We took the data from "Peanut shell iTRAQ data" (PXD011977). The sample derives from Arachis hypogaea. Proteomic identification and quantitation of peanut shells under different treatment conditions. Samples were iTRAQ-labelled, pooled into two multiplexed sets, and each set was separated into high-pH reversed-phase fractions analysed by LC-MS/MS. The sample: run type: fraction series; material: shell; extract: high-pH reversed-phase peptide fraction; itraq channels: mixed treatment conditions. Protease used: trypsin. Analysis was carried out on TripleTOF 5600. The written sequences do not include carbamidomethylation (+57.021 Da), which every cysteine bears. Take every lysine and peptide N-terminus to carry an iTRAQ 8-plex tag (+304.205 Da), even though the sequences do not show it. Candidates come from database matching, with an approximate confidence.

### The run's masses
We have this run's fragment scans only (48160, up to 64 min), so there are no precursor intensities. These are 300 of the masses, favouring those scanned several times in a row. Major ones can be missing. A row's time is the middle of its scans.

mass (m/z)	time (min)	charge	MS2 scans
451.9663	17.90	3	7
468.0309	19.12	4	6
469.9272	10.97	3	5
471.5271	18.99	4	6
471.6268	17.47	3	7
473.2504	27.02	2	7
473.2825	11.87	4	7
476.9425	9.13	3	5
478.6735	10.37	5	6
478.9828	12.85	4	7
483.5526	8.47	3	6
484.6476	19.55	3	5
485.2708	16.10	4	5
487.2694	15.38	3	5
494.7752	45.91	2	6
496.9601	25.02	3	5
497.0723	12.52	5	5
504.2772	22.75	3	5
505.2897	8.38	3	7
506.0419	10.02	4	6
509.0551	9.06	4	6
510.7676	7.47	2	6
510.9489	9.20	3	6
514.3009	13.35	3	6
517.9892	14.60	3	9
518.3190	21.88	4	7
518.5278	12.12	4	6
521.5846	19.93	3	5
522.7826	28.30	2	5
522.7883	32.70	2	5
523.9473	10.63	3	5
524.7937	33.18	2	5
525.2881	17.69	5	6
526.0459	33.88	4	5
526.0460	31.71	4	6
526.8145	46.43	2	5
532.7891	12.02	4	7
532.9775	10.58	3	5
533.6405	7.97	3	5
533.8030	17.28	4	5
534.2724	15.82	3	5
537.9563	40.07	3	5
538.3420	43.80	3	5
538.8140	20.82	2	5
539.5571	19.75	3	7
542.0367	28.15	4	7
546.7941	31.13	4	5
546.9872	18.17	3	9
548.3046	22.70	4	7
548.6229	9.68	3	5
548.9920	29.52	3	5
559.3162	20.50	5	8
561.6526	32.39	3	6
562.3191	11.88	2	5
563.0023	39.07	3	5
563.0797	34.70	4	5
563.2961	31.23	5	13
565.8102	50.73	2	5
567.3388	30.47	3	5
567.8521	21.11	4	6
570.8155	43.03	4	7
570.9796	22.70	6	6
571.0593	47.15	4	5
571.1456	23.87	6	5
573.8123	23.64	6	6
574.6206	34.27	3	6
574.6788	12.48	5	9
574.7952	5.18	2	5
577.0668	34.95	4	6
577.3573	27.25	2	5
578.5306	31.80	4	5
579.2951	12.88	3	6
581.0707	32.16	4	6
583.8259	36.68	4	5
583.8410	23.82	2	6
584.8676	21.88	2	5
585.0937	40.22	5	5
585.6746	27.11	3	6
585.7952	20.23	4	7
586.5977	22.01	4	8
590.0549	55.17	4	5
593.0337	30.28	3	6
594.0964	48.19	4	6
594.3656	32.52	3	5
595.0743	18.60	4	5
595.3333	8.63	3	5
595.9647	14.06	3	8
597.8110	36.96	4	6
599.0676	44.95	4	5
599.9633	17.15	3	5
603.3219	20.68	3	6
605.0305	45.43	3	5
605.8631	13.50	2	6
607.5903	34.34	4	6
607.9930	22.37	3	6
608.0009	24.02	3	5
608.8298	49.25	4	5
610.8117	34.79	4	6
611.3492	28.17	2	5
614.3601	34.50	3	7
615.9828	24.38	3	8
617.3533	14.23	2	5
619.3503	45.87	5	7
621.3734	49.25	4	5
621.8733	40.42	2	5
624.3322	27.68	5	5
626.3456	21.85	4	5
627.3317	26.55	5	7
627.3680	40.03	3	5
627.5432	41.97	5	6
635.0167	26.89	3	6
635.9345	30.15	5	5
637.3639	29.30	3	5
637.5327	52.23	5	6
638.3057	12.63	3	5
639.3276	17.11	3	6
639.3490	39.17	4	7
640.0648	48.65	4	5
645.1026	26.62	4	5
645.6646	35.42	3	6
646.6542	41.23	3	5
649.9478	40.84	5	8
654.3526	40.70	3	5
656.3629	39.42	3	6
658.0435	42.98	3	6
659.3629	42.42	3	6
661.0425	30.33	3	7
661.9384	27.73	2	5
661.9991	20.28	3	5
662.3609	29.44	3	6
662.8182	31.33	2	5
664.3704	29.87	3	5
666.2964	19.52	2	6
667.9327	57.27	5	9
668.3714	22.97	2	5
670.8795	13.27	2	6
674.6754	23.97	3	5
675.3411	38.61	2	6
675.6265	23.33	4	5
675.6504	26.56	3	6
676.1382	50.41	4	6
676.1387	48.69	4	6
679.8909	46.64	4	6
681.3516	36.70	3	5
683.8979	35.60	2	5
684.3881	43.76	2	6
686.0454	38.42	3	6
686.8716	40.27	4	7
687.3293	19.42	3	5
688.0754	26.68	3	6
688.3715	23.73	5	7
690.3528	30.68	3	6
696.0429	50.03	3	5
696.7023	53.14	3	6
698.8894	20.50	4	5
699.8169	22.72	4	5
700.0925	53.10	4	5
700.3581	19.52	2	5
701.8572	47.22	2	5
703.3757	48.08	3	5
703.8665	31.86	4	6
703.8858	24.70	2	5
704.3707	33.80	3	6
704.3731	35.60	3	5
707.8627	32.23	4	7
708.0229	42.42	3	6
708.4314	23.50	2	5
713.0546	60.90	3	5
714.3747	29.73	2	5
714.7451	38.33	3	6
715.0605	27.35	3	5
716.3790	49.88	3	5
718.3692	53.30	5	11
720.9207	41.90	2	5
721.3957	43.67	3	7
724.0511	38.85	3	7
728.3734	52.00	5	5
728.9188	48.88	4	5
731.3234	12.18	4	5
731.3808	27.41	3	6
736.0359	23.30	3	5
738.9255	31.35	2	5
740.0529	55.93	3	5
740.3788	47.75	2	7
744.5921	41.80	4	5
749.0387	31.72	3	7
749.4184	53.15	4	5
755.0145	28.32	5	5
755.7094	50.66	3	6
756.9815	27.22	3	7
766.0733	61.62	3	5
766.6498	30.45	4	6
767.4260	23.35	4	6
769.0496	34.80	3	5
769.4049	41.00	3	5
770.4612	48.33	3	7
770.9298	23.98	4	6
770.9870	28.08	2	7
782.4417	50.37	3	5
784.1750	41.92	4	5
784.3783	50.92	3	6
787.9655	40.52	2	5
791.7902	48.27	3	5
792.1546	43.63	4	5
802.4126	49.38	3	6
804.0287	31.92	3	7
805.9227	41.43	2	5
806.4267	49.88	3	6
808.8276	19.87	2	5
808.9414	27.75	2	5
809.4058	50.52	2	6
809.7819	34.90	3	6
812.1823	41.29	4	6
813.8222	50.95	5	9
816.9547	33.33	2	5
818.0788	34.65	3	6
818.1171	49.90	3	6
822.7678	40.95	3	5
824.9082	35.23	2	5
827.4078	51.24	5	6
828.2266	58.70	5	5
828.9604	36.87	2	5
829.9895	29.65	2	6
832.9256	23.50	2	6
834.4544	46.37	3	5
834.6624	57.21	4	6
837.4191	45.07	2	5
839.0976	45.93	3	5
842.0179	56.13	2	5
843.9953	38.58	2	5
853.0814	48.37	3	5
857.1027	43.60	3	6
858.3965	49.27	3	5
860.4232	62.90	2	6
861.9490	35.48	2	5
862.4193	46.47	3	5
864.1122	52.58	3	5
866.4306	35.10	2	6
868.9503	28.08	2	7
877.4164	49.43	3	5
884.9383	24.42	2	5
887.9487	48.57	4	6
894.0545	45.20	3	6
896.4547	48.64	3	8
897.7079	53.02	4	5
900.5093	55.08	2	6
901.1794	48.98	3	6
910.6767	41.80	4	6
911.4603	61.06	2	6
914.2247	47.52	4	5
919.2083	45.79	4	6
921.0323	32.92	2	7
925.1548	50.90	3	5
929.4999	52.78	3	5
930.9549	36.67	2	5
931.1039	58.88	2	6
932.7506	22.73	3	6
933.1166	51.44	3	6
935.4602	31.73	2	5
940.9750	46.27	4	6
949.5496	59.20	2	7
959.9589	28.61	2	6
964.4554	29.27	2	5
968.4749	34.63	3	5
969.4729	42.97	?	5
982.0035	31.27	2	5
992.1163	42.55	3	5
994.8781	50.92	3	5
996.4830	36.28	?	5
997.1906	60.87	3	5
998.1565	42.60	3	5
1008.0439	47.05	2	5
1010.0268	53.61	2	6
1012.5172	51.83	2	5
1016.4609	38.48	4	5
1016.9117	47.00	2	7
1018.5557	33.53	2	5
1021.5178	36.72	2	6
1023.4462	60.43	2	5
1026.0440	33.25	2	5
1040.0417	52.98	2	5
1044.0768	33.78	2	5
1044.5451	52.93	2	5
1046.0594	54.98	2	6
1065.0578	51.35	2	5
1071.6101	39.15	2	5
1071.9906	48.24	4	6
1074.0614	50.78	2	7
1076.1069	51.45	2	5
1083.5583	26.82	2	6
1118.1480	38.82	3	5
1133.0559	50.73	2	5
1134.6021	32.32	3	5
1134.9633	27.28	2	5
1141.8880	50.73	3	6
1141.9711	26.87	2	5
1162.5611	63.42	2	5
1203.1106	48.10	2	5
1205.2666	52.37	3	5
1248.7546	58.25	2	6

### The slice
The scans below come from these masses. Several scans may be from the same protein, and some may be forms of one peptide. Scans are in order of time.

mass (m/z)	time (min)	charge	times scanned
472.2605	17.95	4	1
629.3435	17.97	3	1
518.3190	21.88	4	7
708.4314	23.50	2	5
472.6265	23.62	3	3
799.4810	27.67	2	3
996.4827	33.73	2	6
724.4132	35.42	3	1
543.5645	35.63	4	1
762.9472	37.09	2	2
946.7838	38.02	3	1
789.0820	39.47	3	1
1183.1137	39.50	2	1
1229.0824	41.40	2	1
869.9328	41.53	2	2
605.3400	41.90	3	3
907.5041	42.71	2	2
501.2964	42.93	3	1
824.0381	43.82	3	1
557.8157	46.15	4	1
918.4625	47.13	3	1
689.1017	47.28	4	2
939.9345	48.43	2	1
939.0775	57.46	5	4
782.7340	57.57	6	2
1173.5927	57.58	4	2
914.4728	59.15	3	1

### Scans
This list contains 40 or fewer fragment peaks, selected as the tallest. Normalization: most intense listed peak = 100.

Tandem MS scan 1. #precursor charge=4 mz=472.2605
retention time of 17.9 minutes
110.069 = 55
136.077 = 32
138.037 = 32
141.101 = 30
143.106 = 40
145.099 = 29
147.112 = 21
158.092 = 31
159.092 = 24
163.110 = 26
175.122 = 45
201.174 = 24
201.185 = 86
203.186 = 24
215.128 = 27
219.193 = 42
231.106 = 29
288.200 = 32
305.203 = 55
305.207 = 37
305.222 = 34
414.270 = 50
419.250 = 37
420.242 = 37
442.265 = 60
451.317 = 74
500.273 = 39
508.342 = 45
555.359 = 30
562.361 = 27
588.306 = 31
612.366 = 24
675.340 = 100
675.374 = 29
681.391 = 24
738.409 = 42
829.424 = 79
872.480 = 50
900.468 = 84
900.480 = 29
Best hit: HLGCGAVLVSGNELR
Match confidence: fairly confident
Peak annotations: 110.069: imm. H; 158.092: y1-NH3; 175.122: y1; 288.200: y2; 414.270: a1; 442.265: b1; 500.273: b7^2; 555.359: b2; 588.306: y5; 612.366: b3; 675.340: y6; 829.424: b5; 900.468: b6

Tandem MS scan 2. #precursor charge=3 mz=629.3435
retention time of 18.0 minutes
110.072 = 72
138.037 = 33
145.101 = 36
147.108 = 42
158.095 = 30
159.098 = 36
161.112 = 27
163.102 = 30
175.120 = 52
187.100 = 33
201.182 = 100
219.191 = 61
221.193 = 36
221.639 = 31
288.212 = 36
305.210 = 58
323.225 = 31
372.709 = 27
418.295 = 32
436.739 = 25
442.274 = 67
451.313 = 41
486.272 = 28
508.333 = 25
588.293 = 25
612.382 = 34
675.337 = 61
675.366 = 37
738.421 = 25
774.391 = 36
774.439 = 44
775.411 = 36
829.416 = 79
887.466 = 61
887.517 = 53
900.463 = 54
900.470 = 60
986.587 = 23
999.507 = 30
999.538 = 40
The same neutral mass as scan 1, at another charge and at about the same time. Recurring here: scan 1's b1, b5, b6, y1 and y6.
Best hit: HLGCGAVLVSGNELR
Match confidence: confident
Peak annotations: 110.072: imm. H; 158.095: y1-NH3; 175.120: y1; 221.639: b1^2; 305.210: intact tag; 442.274: b1; 612.382: b3; 675.337: y6; 829.416: b5; 900.463: b6; 999.538: b7

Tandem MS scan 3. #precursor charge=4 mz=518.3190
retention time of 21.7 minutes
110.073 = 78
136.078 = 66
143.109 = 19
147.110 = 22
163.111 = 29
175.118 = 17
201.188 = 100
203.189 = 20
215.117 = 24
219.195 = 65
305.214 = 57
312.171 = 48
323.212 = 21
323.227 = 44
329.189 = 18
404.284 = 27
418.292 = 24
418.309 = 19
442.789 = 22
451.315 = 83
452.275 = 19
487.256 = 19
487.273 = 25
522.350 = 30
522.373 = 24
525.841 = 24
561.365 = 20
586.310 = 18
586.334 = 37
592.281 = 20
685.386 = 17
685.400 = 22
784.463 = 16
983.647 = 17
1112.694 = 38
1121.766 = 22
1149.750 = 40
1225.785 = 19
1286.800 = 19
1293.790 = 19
Best hit: FKVEISYAAK picked at isotope +2
Match confidence: confident
Peak annotations: 136.078: imm. Y; 305.214: intact tag; 442.789: b2^2; 451.315: y1; 452.275: b1; 522.350: y2; 983.647: b3; 1112.694: b4; 1225.785: b5

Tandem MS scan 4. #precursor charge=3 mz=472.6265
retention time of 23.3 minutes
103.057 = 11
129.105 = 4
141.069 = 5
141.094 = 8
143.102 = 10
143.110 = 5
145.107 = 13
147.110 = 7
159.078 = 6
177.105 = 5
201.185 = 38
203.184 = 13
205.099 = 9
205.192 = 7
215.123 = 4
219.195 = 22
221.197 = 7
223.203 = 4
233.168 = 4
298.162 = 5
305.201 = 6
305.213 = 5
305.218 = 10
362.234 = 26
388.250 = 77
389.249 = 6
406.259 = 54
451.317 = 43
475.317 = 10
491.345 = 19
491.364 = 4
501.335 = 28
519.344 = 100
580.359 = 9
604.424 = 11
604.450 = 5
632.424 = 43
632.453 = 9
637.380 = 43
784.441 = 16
Best hit: TLLFGEK
Match confidence: fairly confident
Peak annotations: 305.213: intact tag; 406.259: b1; 451.317: y1; 491.345: a2; 501.335: b2-H2O; 519.344: b2; 580.359: y2; 632.424: b3; 637.380: y3

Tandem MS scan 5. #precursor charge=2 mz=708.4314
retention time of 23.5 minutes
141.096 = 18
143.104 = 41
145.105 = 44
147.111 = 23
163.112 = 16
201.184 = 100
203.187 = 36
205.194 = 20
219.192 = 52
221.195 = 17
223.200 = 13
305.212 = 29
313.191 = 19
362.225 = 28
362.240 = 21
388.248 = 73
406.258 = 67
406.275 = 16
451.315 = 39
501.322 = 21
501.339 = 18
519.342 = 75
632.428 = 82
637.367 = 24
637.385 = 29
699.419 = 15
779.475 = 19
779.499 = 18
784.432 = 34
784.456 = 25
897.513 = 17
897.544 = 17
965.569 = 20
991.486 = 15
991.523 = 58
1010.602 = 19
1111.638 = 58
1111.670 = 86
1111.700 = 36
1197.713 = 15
Same neutral mass as scan 4, at another charge and at about the same time. The peaks in common include that scan's b1, b2, b3, y1 and y3.
Best hit: TLLFGEK
Match confidence: leaning
Peak annotations: 305.212: intact tag; 406.258: b1; 451.315: y1; 501.339: b2-H2O; 519.342: b2; 632.428: b3; 637.385: y3; 779.499: b4; 784.456: y4; 897.544: y5; 965.569: b6; 1010.602: y6

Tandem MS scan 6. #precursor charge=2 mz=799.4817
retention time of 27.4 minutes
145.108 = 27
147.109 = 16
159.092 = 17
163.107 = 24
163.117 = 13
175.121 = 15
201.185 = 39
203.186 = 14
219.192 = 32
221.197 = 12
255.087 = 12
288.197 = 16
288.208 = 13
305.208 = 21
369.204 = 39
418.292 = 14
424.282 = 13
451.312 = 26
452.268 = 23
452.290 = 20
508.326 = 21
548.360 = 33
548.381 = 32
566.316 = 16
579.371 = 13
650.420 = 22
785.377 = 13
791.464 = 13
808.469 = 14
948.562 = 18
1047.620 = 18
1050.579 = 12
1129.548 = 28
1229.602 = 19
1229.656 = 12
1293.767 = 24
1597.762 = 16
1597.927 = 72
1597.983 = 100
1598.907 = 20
Best hit: FVVSALEPK
Match confidence: fairly confident
Peak annotations: 424.282: a1; 451.312: y1; 548.381: y2; 650.420: b3; 948.562: y6; 1047.620: y7

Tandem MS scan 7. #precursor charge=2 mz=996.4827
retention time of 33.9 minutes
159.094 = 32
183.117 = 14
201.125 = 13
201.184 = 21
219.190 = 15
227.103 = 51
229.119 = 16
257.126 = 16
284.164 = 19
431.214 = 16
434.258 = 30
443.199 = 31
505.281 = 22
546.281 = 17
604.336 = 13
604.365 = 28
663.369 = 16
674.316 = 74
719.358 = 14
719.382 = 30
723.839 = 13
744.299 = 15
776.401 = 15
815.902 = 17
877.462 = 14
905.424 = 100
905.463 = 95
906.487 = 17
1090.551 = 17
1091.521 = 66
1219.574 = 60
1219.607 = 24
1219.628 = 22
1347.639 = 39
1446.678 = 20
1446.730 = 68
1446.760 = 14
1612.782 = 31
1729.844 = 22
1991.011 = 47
Best hit: EAVDGEWQQVTTVEP
Match confidence: confident
Peak annotations: 159.094: imm. W; 201.125: int(VT); 227.103: y2-H2O; 229.119: int(VE); 257.126: int(QQ); 431.214: int(TTVE); 434.258: b1; 546.281: y5; 604.365: b3; 719.382: b4; 776.401: b5; 877.462: a6; 905.463: b6; 1091.521: b7; 1219.574: b8; 1347.639: b9; 1446.730: b10; 1729.844: b13-H2O

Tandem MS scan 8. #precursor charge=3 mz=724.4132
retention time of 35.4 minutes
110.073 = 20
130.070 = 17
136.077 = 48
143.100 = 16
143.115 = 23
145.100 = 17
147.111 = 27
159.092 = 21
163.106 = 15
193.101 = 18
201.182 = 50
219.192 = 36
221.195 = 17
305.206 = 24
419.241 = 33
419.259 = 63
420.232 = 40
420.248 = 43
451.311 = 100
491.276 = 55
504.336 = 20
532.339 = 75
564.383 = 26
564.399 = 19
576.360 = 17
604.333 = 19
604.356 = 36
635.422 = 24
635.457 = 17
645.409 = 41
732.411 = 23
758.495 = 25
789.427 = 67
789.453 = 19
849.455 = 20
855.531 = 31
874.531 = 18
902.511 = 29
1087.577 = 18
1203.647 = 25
Best hit: DALQGLN[+0.9840]SVIGYAIK
Match confidence: fairly confident
Peak annotations: 136.077: imm. Y; 420.232: b1; 451.311: y1; 491.276: b2; 564.399: y2; 576.360: a3; 604.356: b3; 732.411: b4; 789.453: b5; 855.531: y5; 902.511: b6; 1087.577: b8-NH3; 1203.647: b9

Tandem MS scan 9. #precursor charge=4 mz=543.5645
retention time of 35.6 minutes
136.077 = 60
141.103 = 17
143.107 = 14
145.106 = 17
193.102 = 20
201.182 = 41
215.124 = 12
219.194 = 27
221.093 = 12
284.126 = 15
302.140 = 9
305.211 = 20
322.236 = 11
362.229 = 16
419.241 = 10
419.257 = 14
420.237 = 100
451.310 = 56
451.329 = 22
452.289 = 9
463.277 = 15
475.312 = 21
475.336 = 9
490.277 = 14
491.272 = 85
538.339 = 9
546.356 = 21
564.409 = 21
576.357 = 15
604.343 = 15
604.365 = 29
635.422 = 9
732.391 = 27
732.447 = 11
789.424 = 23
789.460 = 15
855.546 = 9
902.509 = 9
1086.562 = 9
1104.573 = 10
The same neutral mass as scan 8, at another charge and at about the same time. Recurring here: that scan's b1, b2, b3, b6, y1 and y2.
Best hit: DALQGLN[+0.9840]SVIGYAIK
Match confidence: fairly confident
Other candidates: DALQGLNSVIGYAIK picked at isotope +1 (doubtful)
The extra dalton could be deamidation or an isotope peak.
Peak annotations (top candidate): 136.077: imm. Y; 305.211: intact tag; 420.237: b1; 451.310: y1; 463.277: a2; 491.272: b2; 564.409: y2; 576.357: a3; 604.365: b3; 635.422: y3; 789.424: b5; 902.509: b6; 1086.562: b8-H2O; 1104.573: b8

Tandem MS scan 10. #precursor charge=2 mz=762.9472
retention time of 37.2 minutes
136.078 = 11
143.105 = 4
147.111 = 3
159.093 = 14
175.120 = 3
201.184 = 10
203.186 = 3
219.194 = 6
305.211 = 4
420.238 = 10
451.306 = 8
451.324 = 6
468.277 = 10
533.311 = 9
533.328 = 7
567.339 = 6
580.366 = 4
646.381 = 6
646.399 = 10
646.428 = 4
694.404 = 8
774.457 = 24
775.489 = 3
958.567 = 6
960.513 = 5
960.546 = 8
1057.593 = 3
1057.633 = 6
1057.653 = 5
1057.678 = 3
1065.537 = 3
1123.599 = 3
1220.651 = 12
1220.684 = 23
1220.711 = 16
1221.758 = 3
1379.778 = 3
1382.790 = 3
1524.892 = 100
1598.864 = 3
Best hit: YVLQNILTTR
Match confidence: fairly confident
Peak annotations: 136.078: imm. Y; 175.120: y1; 305.211: intact tag; 468.277: b1; 567.339: b2; 958.567: y8; 1057.633: y9

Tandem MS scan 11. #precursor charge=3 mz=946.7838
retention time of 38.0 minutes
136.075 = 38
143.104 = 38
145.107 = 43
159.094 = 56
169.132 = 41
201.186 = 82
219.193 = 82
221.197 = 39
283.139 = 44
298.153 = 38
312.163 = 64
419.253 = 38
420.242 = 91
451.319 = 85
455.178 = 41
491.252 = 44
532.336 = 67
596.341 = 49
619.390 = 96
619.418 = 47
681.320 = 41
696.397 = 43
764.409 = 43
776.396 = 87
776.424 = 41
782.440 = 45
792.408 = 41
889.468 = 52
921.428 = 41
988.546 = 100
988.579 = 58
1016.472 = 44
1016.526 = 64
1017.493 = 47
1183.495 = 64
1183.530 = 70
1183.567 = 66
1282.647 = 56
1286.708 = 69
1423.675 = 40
Best hit: DDGTVEFDVPVDVEPEALDTQSR picked at isotope +1
Match confidence: tentative
Peak annotations: 420.242: b1; 491.252: y4; 764.409: a5; 792.408: b5; 1183.530: b8

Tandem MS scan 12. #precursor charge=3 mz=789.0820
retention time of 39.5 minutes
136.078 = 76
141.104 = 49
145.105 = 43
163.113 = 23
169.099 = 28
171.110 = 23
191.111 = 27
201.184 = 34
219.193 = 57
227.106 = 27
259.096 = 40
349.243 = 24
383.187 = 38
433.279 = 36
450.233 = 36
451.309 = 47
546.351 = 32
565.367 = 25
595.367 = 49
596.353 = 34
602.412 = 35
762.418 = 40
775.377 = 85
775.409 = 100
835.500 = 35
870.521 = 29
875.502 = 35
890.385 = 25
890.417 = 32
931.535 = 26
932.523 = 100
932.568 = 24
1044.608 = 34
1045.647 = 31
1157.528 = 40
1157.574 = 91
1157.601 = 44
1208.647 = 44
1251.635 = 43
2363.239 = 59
Best hit: QISELGIYPAVDPLDSTSR
Match confidence: confident
Peak annotations: 136.078: imm. Y; 383.187: int(PAVD); 433.279: b1; 450.233: y4; 546.351: b2; 762.418: b4; 775.409: y7; 875.502: b5; 890.417: y8; 932.523: b6; 1157.574: y11

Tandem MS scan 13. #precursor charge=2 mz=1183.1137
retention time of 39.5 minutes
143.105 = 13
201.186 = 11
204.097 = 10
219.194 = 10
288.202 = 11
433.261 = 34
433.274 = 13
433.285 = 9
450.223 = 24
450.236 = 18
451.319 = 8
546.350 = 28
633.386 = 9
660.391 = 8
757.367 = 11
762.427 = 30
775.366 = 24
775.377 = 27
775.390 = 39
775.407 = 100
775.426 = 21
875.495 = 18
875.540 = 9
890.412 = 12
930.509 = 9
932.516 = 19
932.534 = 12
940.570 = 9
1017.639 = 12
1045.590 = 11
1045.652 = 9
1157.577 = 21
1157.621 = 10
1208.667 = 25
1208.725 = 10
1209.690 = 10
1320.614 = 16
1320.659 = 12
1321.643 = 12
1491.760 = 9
Same neutral mass as scan 12, in a different charge state and at about the same time. The peaks in common include scan 12's b1, b2, b4, b6, y4, y8 and y11.
Best hit: QISELGIYPAVDPLDSTSR
Match confidence: confident
Peak annotations: 433.274: b1; 450.236: y4; 546.350: b2; 633.386: b3; 762.427: b4; 775.390: y7; 890.412: y8; 932.534: b6; 1157.577: y11; 1208.667: b8; 1320.659: y12

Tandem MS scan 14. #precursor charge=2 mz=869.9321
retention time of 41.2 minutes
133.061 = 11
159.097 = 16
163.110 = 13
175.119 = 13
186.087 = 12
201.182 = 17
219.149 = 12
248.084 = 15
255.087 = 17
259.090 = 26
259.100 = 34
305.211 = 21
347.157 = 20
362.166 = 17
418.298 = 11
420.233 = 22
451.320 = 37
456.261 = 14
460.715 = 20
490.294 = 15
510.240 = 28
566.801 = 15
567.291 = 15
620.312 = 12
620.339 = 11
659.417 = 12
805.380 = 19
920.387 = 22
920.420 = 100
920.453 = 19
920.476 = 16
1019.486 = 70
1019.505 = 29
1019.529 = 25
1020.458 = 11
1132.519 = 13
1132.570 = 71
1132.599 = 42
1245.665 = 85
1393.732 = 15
Best hit: DAEGQDVLLFVDN
Match confidence: confident
Peak annotations: 133.061: y1; 186.087: int(GQ); 248.084: y2; 305.211: intact tag; 347.157: y3; 362.166: int(FVD); 420.233: b1; 620.312: b3; 805.380: b5; 920.420: b6; 1019.486: b7; 1132.570: b8; 1245.665: b9

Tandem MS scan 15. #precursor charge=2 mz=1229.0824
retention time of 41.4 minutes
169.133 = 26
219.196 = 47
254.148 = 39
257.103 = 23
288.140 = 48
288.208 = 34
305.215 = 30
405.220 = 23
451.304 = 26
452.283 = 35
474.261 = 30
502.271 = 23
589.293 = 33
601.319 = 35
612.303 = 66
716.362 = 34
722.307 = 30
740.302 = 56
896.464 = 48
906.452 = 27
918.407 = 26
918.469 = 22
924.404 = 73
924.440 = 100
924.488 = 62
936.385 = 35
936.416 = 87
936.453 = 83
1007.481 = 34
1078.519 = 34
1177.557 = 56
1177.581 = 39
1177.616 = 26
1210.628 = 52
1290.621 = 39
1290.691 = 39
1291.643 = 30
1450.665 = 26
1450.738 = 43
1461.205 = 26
Best hit: FCPSQPGVICAPVGTFVDSD
Match confidence: leaning
Peak annotations: 254.148: int(PGV); 452.283: b1; 612.303: b2; 722.307: y7-H2O; 740.302: y7; 906.452: b5-H2O; 918.407: y9-H2O; 924.440: b5; 936.416: y9; 1007.481: y10; 1078.519: b7; 1177.581: b8; 1290.691: b9; 1450.738: b10

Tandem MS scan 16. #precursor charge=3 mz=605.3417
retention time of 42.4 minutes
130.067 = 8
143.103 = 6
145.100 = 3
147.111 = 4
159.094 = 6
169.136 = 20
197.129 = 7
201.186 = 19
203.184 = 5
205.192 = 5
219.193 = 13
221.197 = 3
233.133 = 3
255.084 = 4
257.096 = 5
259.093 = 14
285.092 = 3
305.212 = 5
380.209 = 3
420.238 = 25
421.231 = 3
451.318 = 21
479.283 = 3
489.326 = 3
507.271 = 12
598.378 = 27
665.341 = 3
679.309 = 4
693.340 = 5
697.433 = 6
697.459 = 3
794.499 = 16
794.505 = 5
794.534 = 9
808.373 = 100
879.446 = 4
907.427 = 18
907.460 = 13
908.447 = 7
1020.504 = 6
Best hit: DSWDVLPVFK
Match confidence: confident
Peak annotations: 159.094: imm. W; 197.129: int(PV); 305.212: intact tag; 420.238: b1; 451.318: y1; 479.283: a2; 507.271: b2; 598.378: y2; 693.340: b3; 697.459: y3; 794.505: y4; 808.373: b4; 879.446: a5; 907.460: b5

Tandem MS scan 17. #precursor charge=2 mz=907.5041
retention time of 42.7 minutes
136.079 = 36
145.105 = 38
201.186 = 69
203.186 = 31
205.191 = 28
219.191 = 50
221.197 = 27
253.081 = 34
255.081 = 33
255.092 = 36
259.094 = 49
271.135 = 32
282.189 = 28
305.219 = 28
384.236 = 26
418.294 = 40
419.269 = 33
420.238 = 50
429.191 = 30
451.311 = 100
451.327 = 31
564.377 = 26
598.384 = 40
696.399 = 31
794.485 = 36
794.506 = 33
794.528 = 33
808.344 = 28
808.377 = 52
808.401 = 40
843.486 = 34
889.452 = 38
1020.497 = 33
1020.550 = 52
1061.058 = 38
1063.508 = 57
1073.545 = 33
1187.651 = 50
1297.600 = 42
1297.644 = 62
The same neutral mass as scan 16, in a different charge state and at about the same time. The peaks in common include scan 16's b1, b4, y2 and y4.
Best hit: DSWDVLPVFK
Match confidence: confident
Peak annotations: 420.238: b1; 598.384: y2; 794.506: y4; 808.377: b4

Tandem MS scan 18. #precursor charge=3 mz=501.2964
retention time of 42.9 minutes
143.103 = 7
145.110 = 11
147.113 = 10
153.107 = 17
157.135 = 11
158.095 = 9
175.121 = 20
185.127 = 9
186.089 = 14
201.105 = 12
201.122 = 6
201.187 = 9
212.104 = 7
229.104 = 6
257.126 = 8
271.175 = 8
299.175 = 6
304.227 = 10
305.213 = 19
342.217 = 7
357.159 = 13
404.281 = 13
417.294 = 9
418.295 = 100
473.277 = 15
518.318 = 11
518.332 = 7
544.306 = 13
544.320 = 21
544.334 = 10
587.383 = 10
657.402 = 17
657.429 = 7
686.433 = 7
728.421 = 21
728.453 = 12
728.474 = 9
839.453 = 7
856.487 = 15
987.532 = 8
Best hit: IPMQAIANALR
Match confidence: confident
Peak annotations: 157.135: int(AI-CO); 158.095: y1-NH3; 175.121: y1; 185.127: int(AI); 271.175: y2-NH3; 305.213: intact tag; 342.217: y3-NH3; 357.159: int(PMQ); 418.295: b1; 473.277: y4; 544.320: y5; 657.402: y6; 728.453: y7; 856.487: y8; 987.532: y9

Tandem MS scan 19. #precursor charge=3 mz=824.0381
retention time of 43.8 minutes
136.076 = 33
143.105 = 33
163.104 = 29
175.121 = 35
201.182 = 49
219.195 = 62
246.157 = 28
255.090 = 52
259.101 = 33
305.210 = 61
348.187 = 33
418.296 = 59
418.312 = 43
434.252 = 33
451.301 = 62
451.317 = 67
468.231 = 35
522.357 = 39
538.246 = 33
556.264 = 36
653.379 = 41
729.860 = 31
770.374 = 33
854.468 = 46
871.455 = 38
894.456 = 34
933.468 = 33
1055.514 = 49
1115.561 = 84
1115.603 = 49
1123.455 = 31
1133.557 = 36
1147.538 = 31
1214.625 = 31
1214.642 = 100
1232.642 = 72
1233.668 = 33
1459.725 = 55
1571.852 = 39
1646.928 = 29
Best hit: DGDDGTEEVTVYDYFVN[+0.9840]AR
Match confidence: tentative
Peak annotations: 136.076: imm. Y; 175.121: y1; 246.157: y2; 305.210: intact tag; 729.860: y12-H2O^2; 770.374: y6; 1123.455: b8; 1147.538: y9

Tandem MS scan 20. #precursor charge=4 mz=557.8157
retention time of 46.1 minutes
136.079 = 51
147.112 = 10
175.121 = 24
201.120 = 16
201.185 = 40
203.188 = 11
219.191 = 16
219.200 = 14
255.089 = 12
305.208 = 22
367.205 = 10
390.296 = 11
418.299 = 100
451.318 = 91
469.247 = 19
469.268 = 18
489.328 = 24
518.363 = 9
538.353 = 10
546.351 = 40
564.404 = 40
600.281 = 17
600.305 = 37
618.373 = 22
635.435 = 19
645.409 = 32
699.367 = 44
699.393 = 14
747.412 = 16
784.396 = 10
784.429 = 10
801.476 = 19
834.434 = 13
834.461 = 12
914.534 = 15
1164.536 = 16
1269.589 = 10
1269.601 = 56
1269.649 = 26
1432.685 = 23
Best hit: LAEESPSLSDFIALK
Match confidence: confident
Peak annotations: 390.296: a1; 418.299: b1; 451.318: y1; 489.328: b2; 564.404: y2; 618.373: b3; 635.435: y3; 747.412: b4; 834.461: b5

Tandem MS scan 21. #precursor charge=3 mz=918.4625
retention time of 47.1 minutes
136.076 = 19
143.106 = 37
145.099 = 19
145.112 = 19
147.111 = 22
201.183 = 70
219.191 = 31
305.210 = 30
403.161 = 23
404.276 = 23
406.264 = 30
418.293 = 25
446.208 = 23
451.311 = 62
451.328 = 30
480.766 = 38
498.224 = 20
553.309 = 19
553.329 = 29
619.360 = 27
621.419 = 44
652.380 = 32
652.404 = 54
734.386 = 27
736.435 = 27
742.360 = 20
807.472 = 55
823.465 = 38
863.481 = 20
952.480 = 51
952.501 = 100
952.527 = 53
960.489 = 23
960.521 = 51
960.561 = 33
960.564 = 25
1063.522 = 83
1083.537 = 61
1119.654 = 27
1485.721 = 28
Best hit: TFVGNEMFDGTMVNVADGLK
Match confidence: confident
Peak annotations: 305.210: intact tag; 406.264: b1; 451.311: y1; 553.329: b2; 621.419: y3; 652.404: b3; 736.435: y4; 807.472: y5; 823.465: b5; 952.501: b6; 1083.537: b7; 1119.654: y8; 1485.721: b11-H2O

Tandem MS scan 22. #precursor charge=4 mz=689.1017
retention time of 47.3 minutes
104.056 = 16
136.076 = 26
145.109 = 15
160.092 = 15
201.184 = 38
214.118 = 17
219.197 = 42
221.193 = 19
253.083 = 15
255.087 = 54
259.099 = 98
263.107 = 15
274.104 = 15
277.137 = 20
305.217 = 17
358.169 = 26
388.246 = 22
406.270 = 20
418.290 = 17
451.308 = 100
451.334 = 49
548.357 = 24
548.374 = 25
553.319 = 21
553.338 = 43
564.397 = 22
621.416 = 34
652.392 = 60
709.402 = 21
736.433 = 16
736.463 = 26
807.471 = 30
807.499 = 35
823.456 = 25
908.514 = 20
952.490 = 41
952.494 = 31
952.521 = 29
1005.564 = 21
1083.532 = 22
Same neutral mass as scan 21, in a different charge state and at about the same time. Shared peaks include scan 21's b2, b3, b5, b6, b7, y1 and y3.
Best hit: TFVGNEMFDGTMVNVADGLK
Match confidence: fairly confident
Peak annotations: 104.056: imm. M; 451.308: y1; 553.338: b2; 564.397: y2; 621.416: y3; 652.392: b3; 709.402: b4; 736.463: y4; 807.499: y5; 823.456: b5; 952.494: b6; 1083.532: b7

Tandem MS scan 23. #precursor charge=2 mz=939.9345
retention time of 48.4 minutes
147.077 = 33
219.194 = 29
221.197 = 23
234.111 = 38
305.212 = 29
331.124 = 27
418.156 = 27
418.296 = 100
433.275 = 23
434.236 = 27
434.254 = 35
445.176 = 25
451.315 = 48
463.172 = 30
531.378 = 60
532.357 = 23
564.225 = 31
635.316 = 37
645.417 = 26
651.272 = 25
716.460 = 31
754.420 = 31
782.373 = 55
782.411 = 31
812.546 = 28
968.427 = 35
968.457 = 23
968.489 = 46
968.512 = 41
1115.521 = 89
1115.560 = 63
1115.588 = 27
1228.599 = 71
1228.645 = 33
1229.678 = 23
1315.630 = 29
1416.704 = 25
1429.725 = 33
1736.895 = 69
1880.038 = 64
Best hit: EGSGFWFLSTGGDSQ
Match confidence: confident
Peak annotations: 147.077: y1; 234.111: y2; 305.212: intact tag; 331.124: y3-H2O; 434.254: b1; 445.176: y5-H2O; 463.172: y5; 564.225: y6; 651.272: y7; 782.411: b5; 968.489: b6; 1115.560: b7; 1228.645: b8; 1416.704: b10

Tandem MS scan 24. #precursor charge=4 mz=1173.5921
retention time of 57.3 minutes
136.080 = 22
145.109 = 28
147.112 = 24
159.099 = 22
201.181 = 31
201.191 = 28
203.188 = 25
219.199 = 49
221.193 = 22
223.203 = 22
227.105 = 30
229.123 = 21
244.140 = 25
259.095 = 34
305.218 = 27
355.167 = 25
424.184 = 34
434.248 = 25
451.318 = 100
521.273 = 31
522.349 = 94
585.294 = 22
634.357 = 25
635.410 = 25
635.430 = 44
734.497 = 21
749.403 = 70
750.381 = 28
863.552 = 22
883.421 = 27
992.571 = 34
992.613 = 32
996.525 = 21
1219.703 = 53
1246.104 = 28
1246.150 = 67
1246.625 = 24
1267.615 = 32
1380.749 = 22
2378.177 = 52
Best hit: ESIN[+0.9840]SFQGVLDGKYDDLPEQSFYMVGGIEEVIAK
Match confidence: fairly confident
Peak annotations: 434.248: b1; 451.318: y1; 522.349: y2; 635.430: y3; 734.497: y4; 749.403: b4; 863.552: y5; 992.613: y6; 1219.703: y9; 1246.150: b17^2; 1380.749: b10; 2378.177: b16

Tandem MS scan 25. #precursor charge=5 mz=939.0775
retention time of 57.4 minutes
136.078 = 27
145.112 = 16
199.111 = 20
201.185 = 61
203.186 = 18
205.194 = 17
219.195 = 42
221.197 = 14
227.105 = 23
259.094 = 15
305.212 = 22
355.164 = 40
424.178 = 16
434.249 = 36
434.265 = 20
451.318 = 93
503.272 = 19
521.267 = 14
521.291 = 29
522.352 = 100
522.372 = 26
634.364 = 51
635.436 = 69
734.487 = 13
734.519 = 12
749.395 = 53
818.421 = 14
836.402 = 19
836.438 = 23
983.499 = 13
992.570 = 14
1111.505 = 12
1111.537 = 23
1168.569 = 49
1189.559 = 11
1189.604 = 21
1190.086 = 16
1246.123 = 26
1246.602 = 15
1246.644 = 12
Same neutral mass as scan 24, in a different charge state and at about the same time. Shared peaks include scan 24's b1, b4, b17^2, y1, y2 and y3.
Best hit: ESIN[+0.9840]SFQGVLDGKYDDLPEQSFYMVGGIEEVIAK
Match confidence: fairly confident
Peak annotations: 136.078: imm. Y; 305.212: intact tag; 434.249: b1; 451.318: y1; 503.272: b2-H2O; 521.291: b2; 522.352: y2; 634.364: b3; 635.436: y3; 734.519: y4; 749.395: b4; 818.421: b5-H2O; 836.438: b5; 983.499: b6; 1111.537: b7; 1168.569: b8; 1189.604: b16^2; 1246.123: b17^2

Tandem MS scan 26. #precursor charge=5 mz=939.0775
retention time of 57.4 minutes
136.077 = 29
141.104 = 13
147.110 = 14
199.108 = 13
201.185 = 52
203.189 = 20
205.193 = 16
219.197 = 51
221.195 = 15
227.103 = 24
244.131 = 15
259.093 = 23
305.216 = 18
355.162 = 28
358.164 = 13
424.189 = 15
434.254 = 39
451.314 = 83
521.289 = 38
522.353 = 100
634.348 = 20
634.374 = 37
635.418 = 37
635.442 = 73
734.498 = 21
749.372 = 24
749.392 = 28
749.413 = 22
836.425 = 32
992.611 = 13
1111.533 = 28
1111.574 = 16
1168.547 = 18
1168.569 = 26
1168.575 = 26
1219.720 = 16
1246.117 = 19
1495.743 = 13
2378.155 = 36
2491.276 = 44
The same precursor as scan 25 and at about the same time. Recurring here: that scan's b2, b3, b4, b5, b8, y1, y2 and y3.
Best hit: ESIN[+0.9840]SFQGVLDGKYDDLPEQSFYMVGGIEEVIAK
Match confidence: fairly confident
Peak annotations: 136.077: imm. Y; 199.108: int(PE-CO); 227.103: int(PE); 259.093: int(EE); 355.162: int(PEQ); 434.254: b1; 451.314: y1; 521.289: b2; 522.353: y2; 634.374: b3; 635.442: y3; 734.498: y4; 749.392: b4; 836.425: b5; 992.611: y6; 1111.574: b7; 1168.575: b8; 1219.720: y9; 1495.743: b11; 2378.155: b16; 2491.276: b17

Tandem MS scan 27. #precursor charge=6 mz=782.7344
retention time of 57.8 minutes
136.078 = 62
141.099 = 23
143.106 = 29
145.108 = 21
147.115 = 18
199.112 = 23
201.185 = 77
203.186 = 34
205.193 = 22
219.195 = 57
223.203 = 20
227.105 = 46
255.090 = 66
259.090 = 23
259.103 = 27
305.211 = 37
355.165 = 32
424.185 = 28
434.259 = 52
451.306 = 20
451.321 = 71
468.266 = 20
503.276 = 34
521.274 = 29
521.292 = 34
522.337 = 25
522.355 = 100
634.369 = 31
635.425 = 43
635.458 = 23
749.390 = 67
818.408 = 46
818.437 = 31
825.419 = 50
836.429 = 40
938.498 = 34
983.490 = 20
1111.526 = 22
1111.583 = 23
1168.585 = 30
Same neutral mass as scan 25, at another charge and at about the same time. The peaks in common include scan 25's b2, b3, b4, b5, b6, b8, y1 and y2.
Best hit: ESIN[+0.9840]SFQGVLDGKYDDLPEQSFYMVGGIEEVIAK
Match confidence: fairly confident
Peak annotations: 136.078: imm. Y; 305.211: intact tag; 434.259: b1; 451.321: y1; 503.276: b2-H2O; 521.292: b2; 522.355: y2; 634.369: b3; 749.390: b4; 818.408: b5-H2O; 836.429: b5; 983.490: b6; 1168.585: b8

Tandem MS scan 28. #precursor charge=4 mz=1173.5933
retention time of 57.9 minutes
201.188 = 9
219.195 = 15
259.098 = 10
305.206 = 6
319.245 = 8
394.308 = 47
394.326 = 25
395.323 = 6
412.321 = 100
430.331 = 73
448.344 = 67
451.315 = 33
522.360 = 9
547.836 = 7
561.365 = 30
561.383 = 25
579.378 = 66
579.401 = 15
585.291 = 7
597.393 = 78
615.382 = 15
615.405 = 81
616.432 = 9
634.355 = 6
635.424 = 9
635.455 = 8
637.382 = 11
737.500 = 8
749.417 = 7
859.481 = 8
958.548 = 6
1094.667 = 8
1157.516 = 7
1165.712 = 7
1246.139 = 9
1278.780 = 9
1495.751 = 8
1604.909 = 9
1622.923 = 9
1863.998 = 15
Best hit: ESIN[+0.9840]SFQGVLDGKYDDLPEQSFYMVGGIEEVIAK
Match confidence: doubtful
Other candidates: ESINSFQ[+0.9840]GVLDGKYDDLPEQSFYMVGGIEEVIAK (doubtful)
Localization is not certain.
Peak annotations (top candidate): 451.315: y1; 522.360: y2; 1246.139: b17^2; 1495.751: b11

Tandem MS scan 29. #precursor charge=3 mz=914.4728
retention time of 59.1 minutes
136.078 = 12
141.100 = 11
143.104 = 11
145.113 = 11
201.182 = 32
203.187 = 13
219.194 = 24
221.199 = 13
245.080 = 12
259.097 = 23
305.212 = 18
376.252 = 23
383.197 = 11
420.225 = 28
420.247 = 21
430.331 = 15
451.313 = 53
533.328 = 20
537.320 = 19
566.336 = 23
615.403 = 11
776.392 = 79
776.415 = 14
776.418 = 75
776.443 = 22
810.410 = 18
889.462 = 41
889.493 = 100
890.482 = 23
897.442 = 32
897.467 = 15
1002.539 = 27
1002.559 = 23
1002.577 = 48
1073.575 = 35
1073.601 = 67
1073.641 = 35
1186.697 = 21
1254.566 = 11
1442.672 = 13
Best hit: N[+0.9840]LQDIIAILGMDELSEDDK
Match confidence: confident
Peak annotations: 305.212: intact tag; 420.247: b1; 451.313: y1; 533.328: b2; 566.336: y2; 776.415: b4; 810.410: y4; 889.493: b5; 897.442: y5; 1002.577: b6; 1073.601: b7; 1186.697: b8; 1442.672: y10

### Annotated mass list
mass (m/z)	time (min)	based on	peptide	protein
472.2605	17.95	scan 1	HLGCGAVLVSGNELR	diaminopimelate decarboxylase (A0A444X8L1)
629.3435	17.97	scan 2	HLGCGAVLVSGNELR	diaminopimelate decarboxylase (A0A444X8L1)
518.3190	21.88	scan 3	FKVEISYAAK picked at isotope +2	Protein argonaute (A0A445DKV8)
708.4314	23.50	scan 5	TLLFGEK (uncertain)	-
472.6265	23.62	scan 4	TLLFGEK	-
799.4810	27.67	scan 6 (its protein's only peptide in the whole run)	FVVSALEPK	Nicalin (A0A445AAF9) (rests on one peptide)
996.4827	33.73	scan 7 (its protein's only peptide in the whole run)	EAVDGEWQQVTTVEP	Uncharacterized protein (A0A445ANY5) (rests on one peptide)
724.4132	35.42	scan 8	DALQGLN[+0.9840]SVIGYAIK	diaminopimelate decarboxylase (A0A444X8L1)
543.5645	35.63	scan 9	DALQGLN[+0.9840]SVIGYAIK	diaminopimelate decarboxylase (A0A444X8L1)
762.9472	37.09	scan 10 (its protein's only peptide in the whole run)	YVLQNILTTR	soluble epoxide hydrolase (A0A445CND5) (rests on one peptide)
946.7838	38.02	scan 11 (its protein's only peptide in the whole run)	DDGTVEFDVPVDVEPEALDTQSR picked at isotope +1 (uncertain)	sterol 3beta-glucosyltransferase (A0A445ECG6), if the peptide is right (rests on one peptide)
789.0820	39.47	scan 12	QISELGIYPAVDPLDSTSR	ATP synthase subunit beta (A0A444XW75)
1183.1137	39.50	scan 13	QISELGIYPAVDPLDSTSR	ATP synthase subunit beta (A0A444XW75)
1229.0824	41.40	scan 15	FCPSQPGVICAPVGTFVDSD (uncertain)	Uncharacterized protein (A0A445D4P4), if the peptide is right
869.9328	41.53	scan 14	DAEGQDVLLFVDN	ATP synthase subunit beta (A0A444XW75)
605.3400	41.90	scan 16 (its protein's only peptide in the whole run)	DSWDVLPVFK	phosphoribosylformylglycinamidine cyclo-ligase (A0A444ZXS9) (rests on one peptide)
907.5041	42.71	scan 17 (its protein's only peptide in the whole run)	DSWDVLPVFK	phosphoribosylformylglycinamidine cyclo-ligase (A0A444ZXS9) (rests on one peptide)
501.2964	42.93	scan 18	IPMQAIANALR	Protein argonaute (A0A445DKV8)
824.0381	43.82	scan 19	DGDDGTEEVTVYDYFVN[+0.9840]AR (uncertain)	Protein argonaute (A0A445DKV8), if the peptide is right
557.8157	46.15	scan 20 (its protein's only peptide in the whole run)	LAEESPSLSDFIALK	LIP1 (rests on one peptide)
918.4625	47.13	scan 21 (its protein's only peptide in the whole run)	TFVGNEMFDGTMVNVADGLK	Uncharacterized protein (A0A445DLR2) (rests on one peptide)
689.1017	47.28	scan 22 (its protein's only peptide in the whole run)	TFVGNEMFDGTMVNVADGLK	Uncharacterized protein (A0A445DLR2) (rests on one peptide)
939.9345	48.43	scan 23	EGSGFWFLSTGGDSQ	Uncharacterized protein (A0A445D4P4)
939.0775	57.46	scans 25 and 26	ESIN[+0.9840]SFQGVLDGKYDDLPEQSFYMVGGIEEVIAK	ATP synthase subunit beta (A0A444XW75)
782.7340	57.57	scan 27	ESIN[+0.9840]SFQGVLDGKYDDLPEQSFYMVGGIEEVIAK	ATP synthase subunit beta (A0A444XW75)
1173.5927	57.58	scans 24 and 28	ESIN[+0.9840]SFQGVLDGKYDDLPEQSFYMVGGIEEVIAK	ATP synthase subunit beta (A0A444XW75)
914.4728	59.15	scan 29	N[+0.9840]LQDIIAILGMDELSEDDK	ATP synthase subunit beta (A0A444XW75)

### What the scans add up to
- Scans 1, 2, 8 and 9: 2 peptides of diaminopimelate decarboxylase (Ahy_B10g105507, A0A444X8L1). These scans cover residues 114-128 and 141-155 of its 490 residues.
- Scans 3 and 18: 2 peptides of Protein argonaute (Ahy_A04g021608, A0A445DKV8). These scans cover residues 180-200 of its 926 residues. Scan 19 may belong here too.
- Scans 12, 13, 14, 24, 25, 26, 27 and 29: 4 peptides of ATP synthase subunit beta (Ahy_B09g099922, A0A444XW75). These scans cover residues 336-348, 429-447, 474-492 and 527-560 of its 570 residues. Scan 28 may belong here too.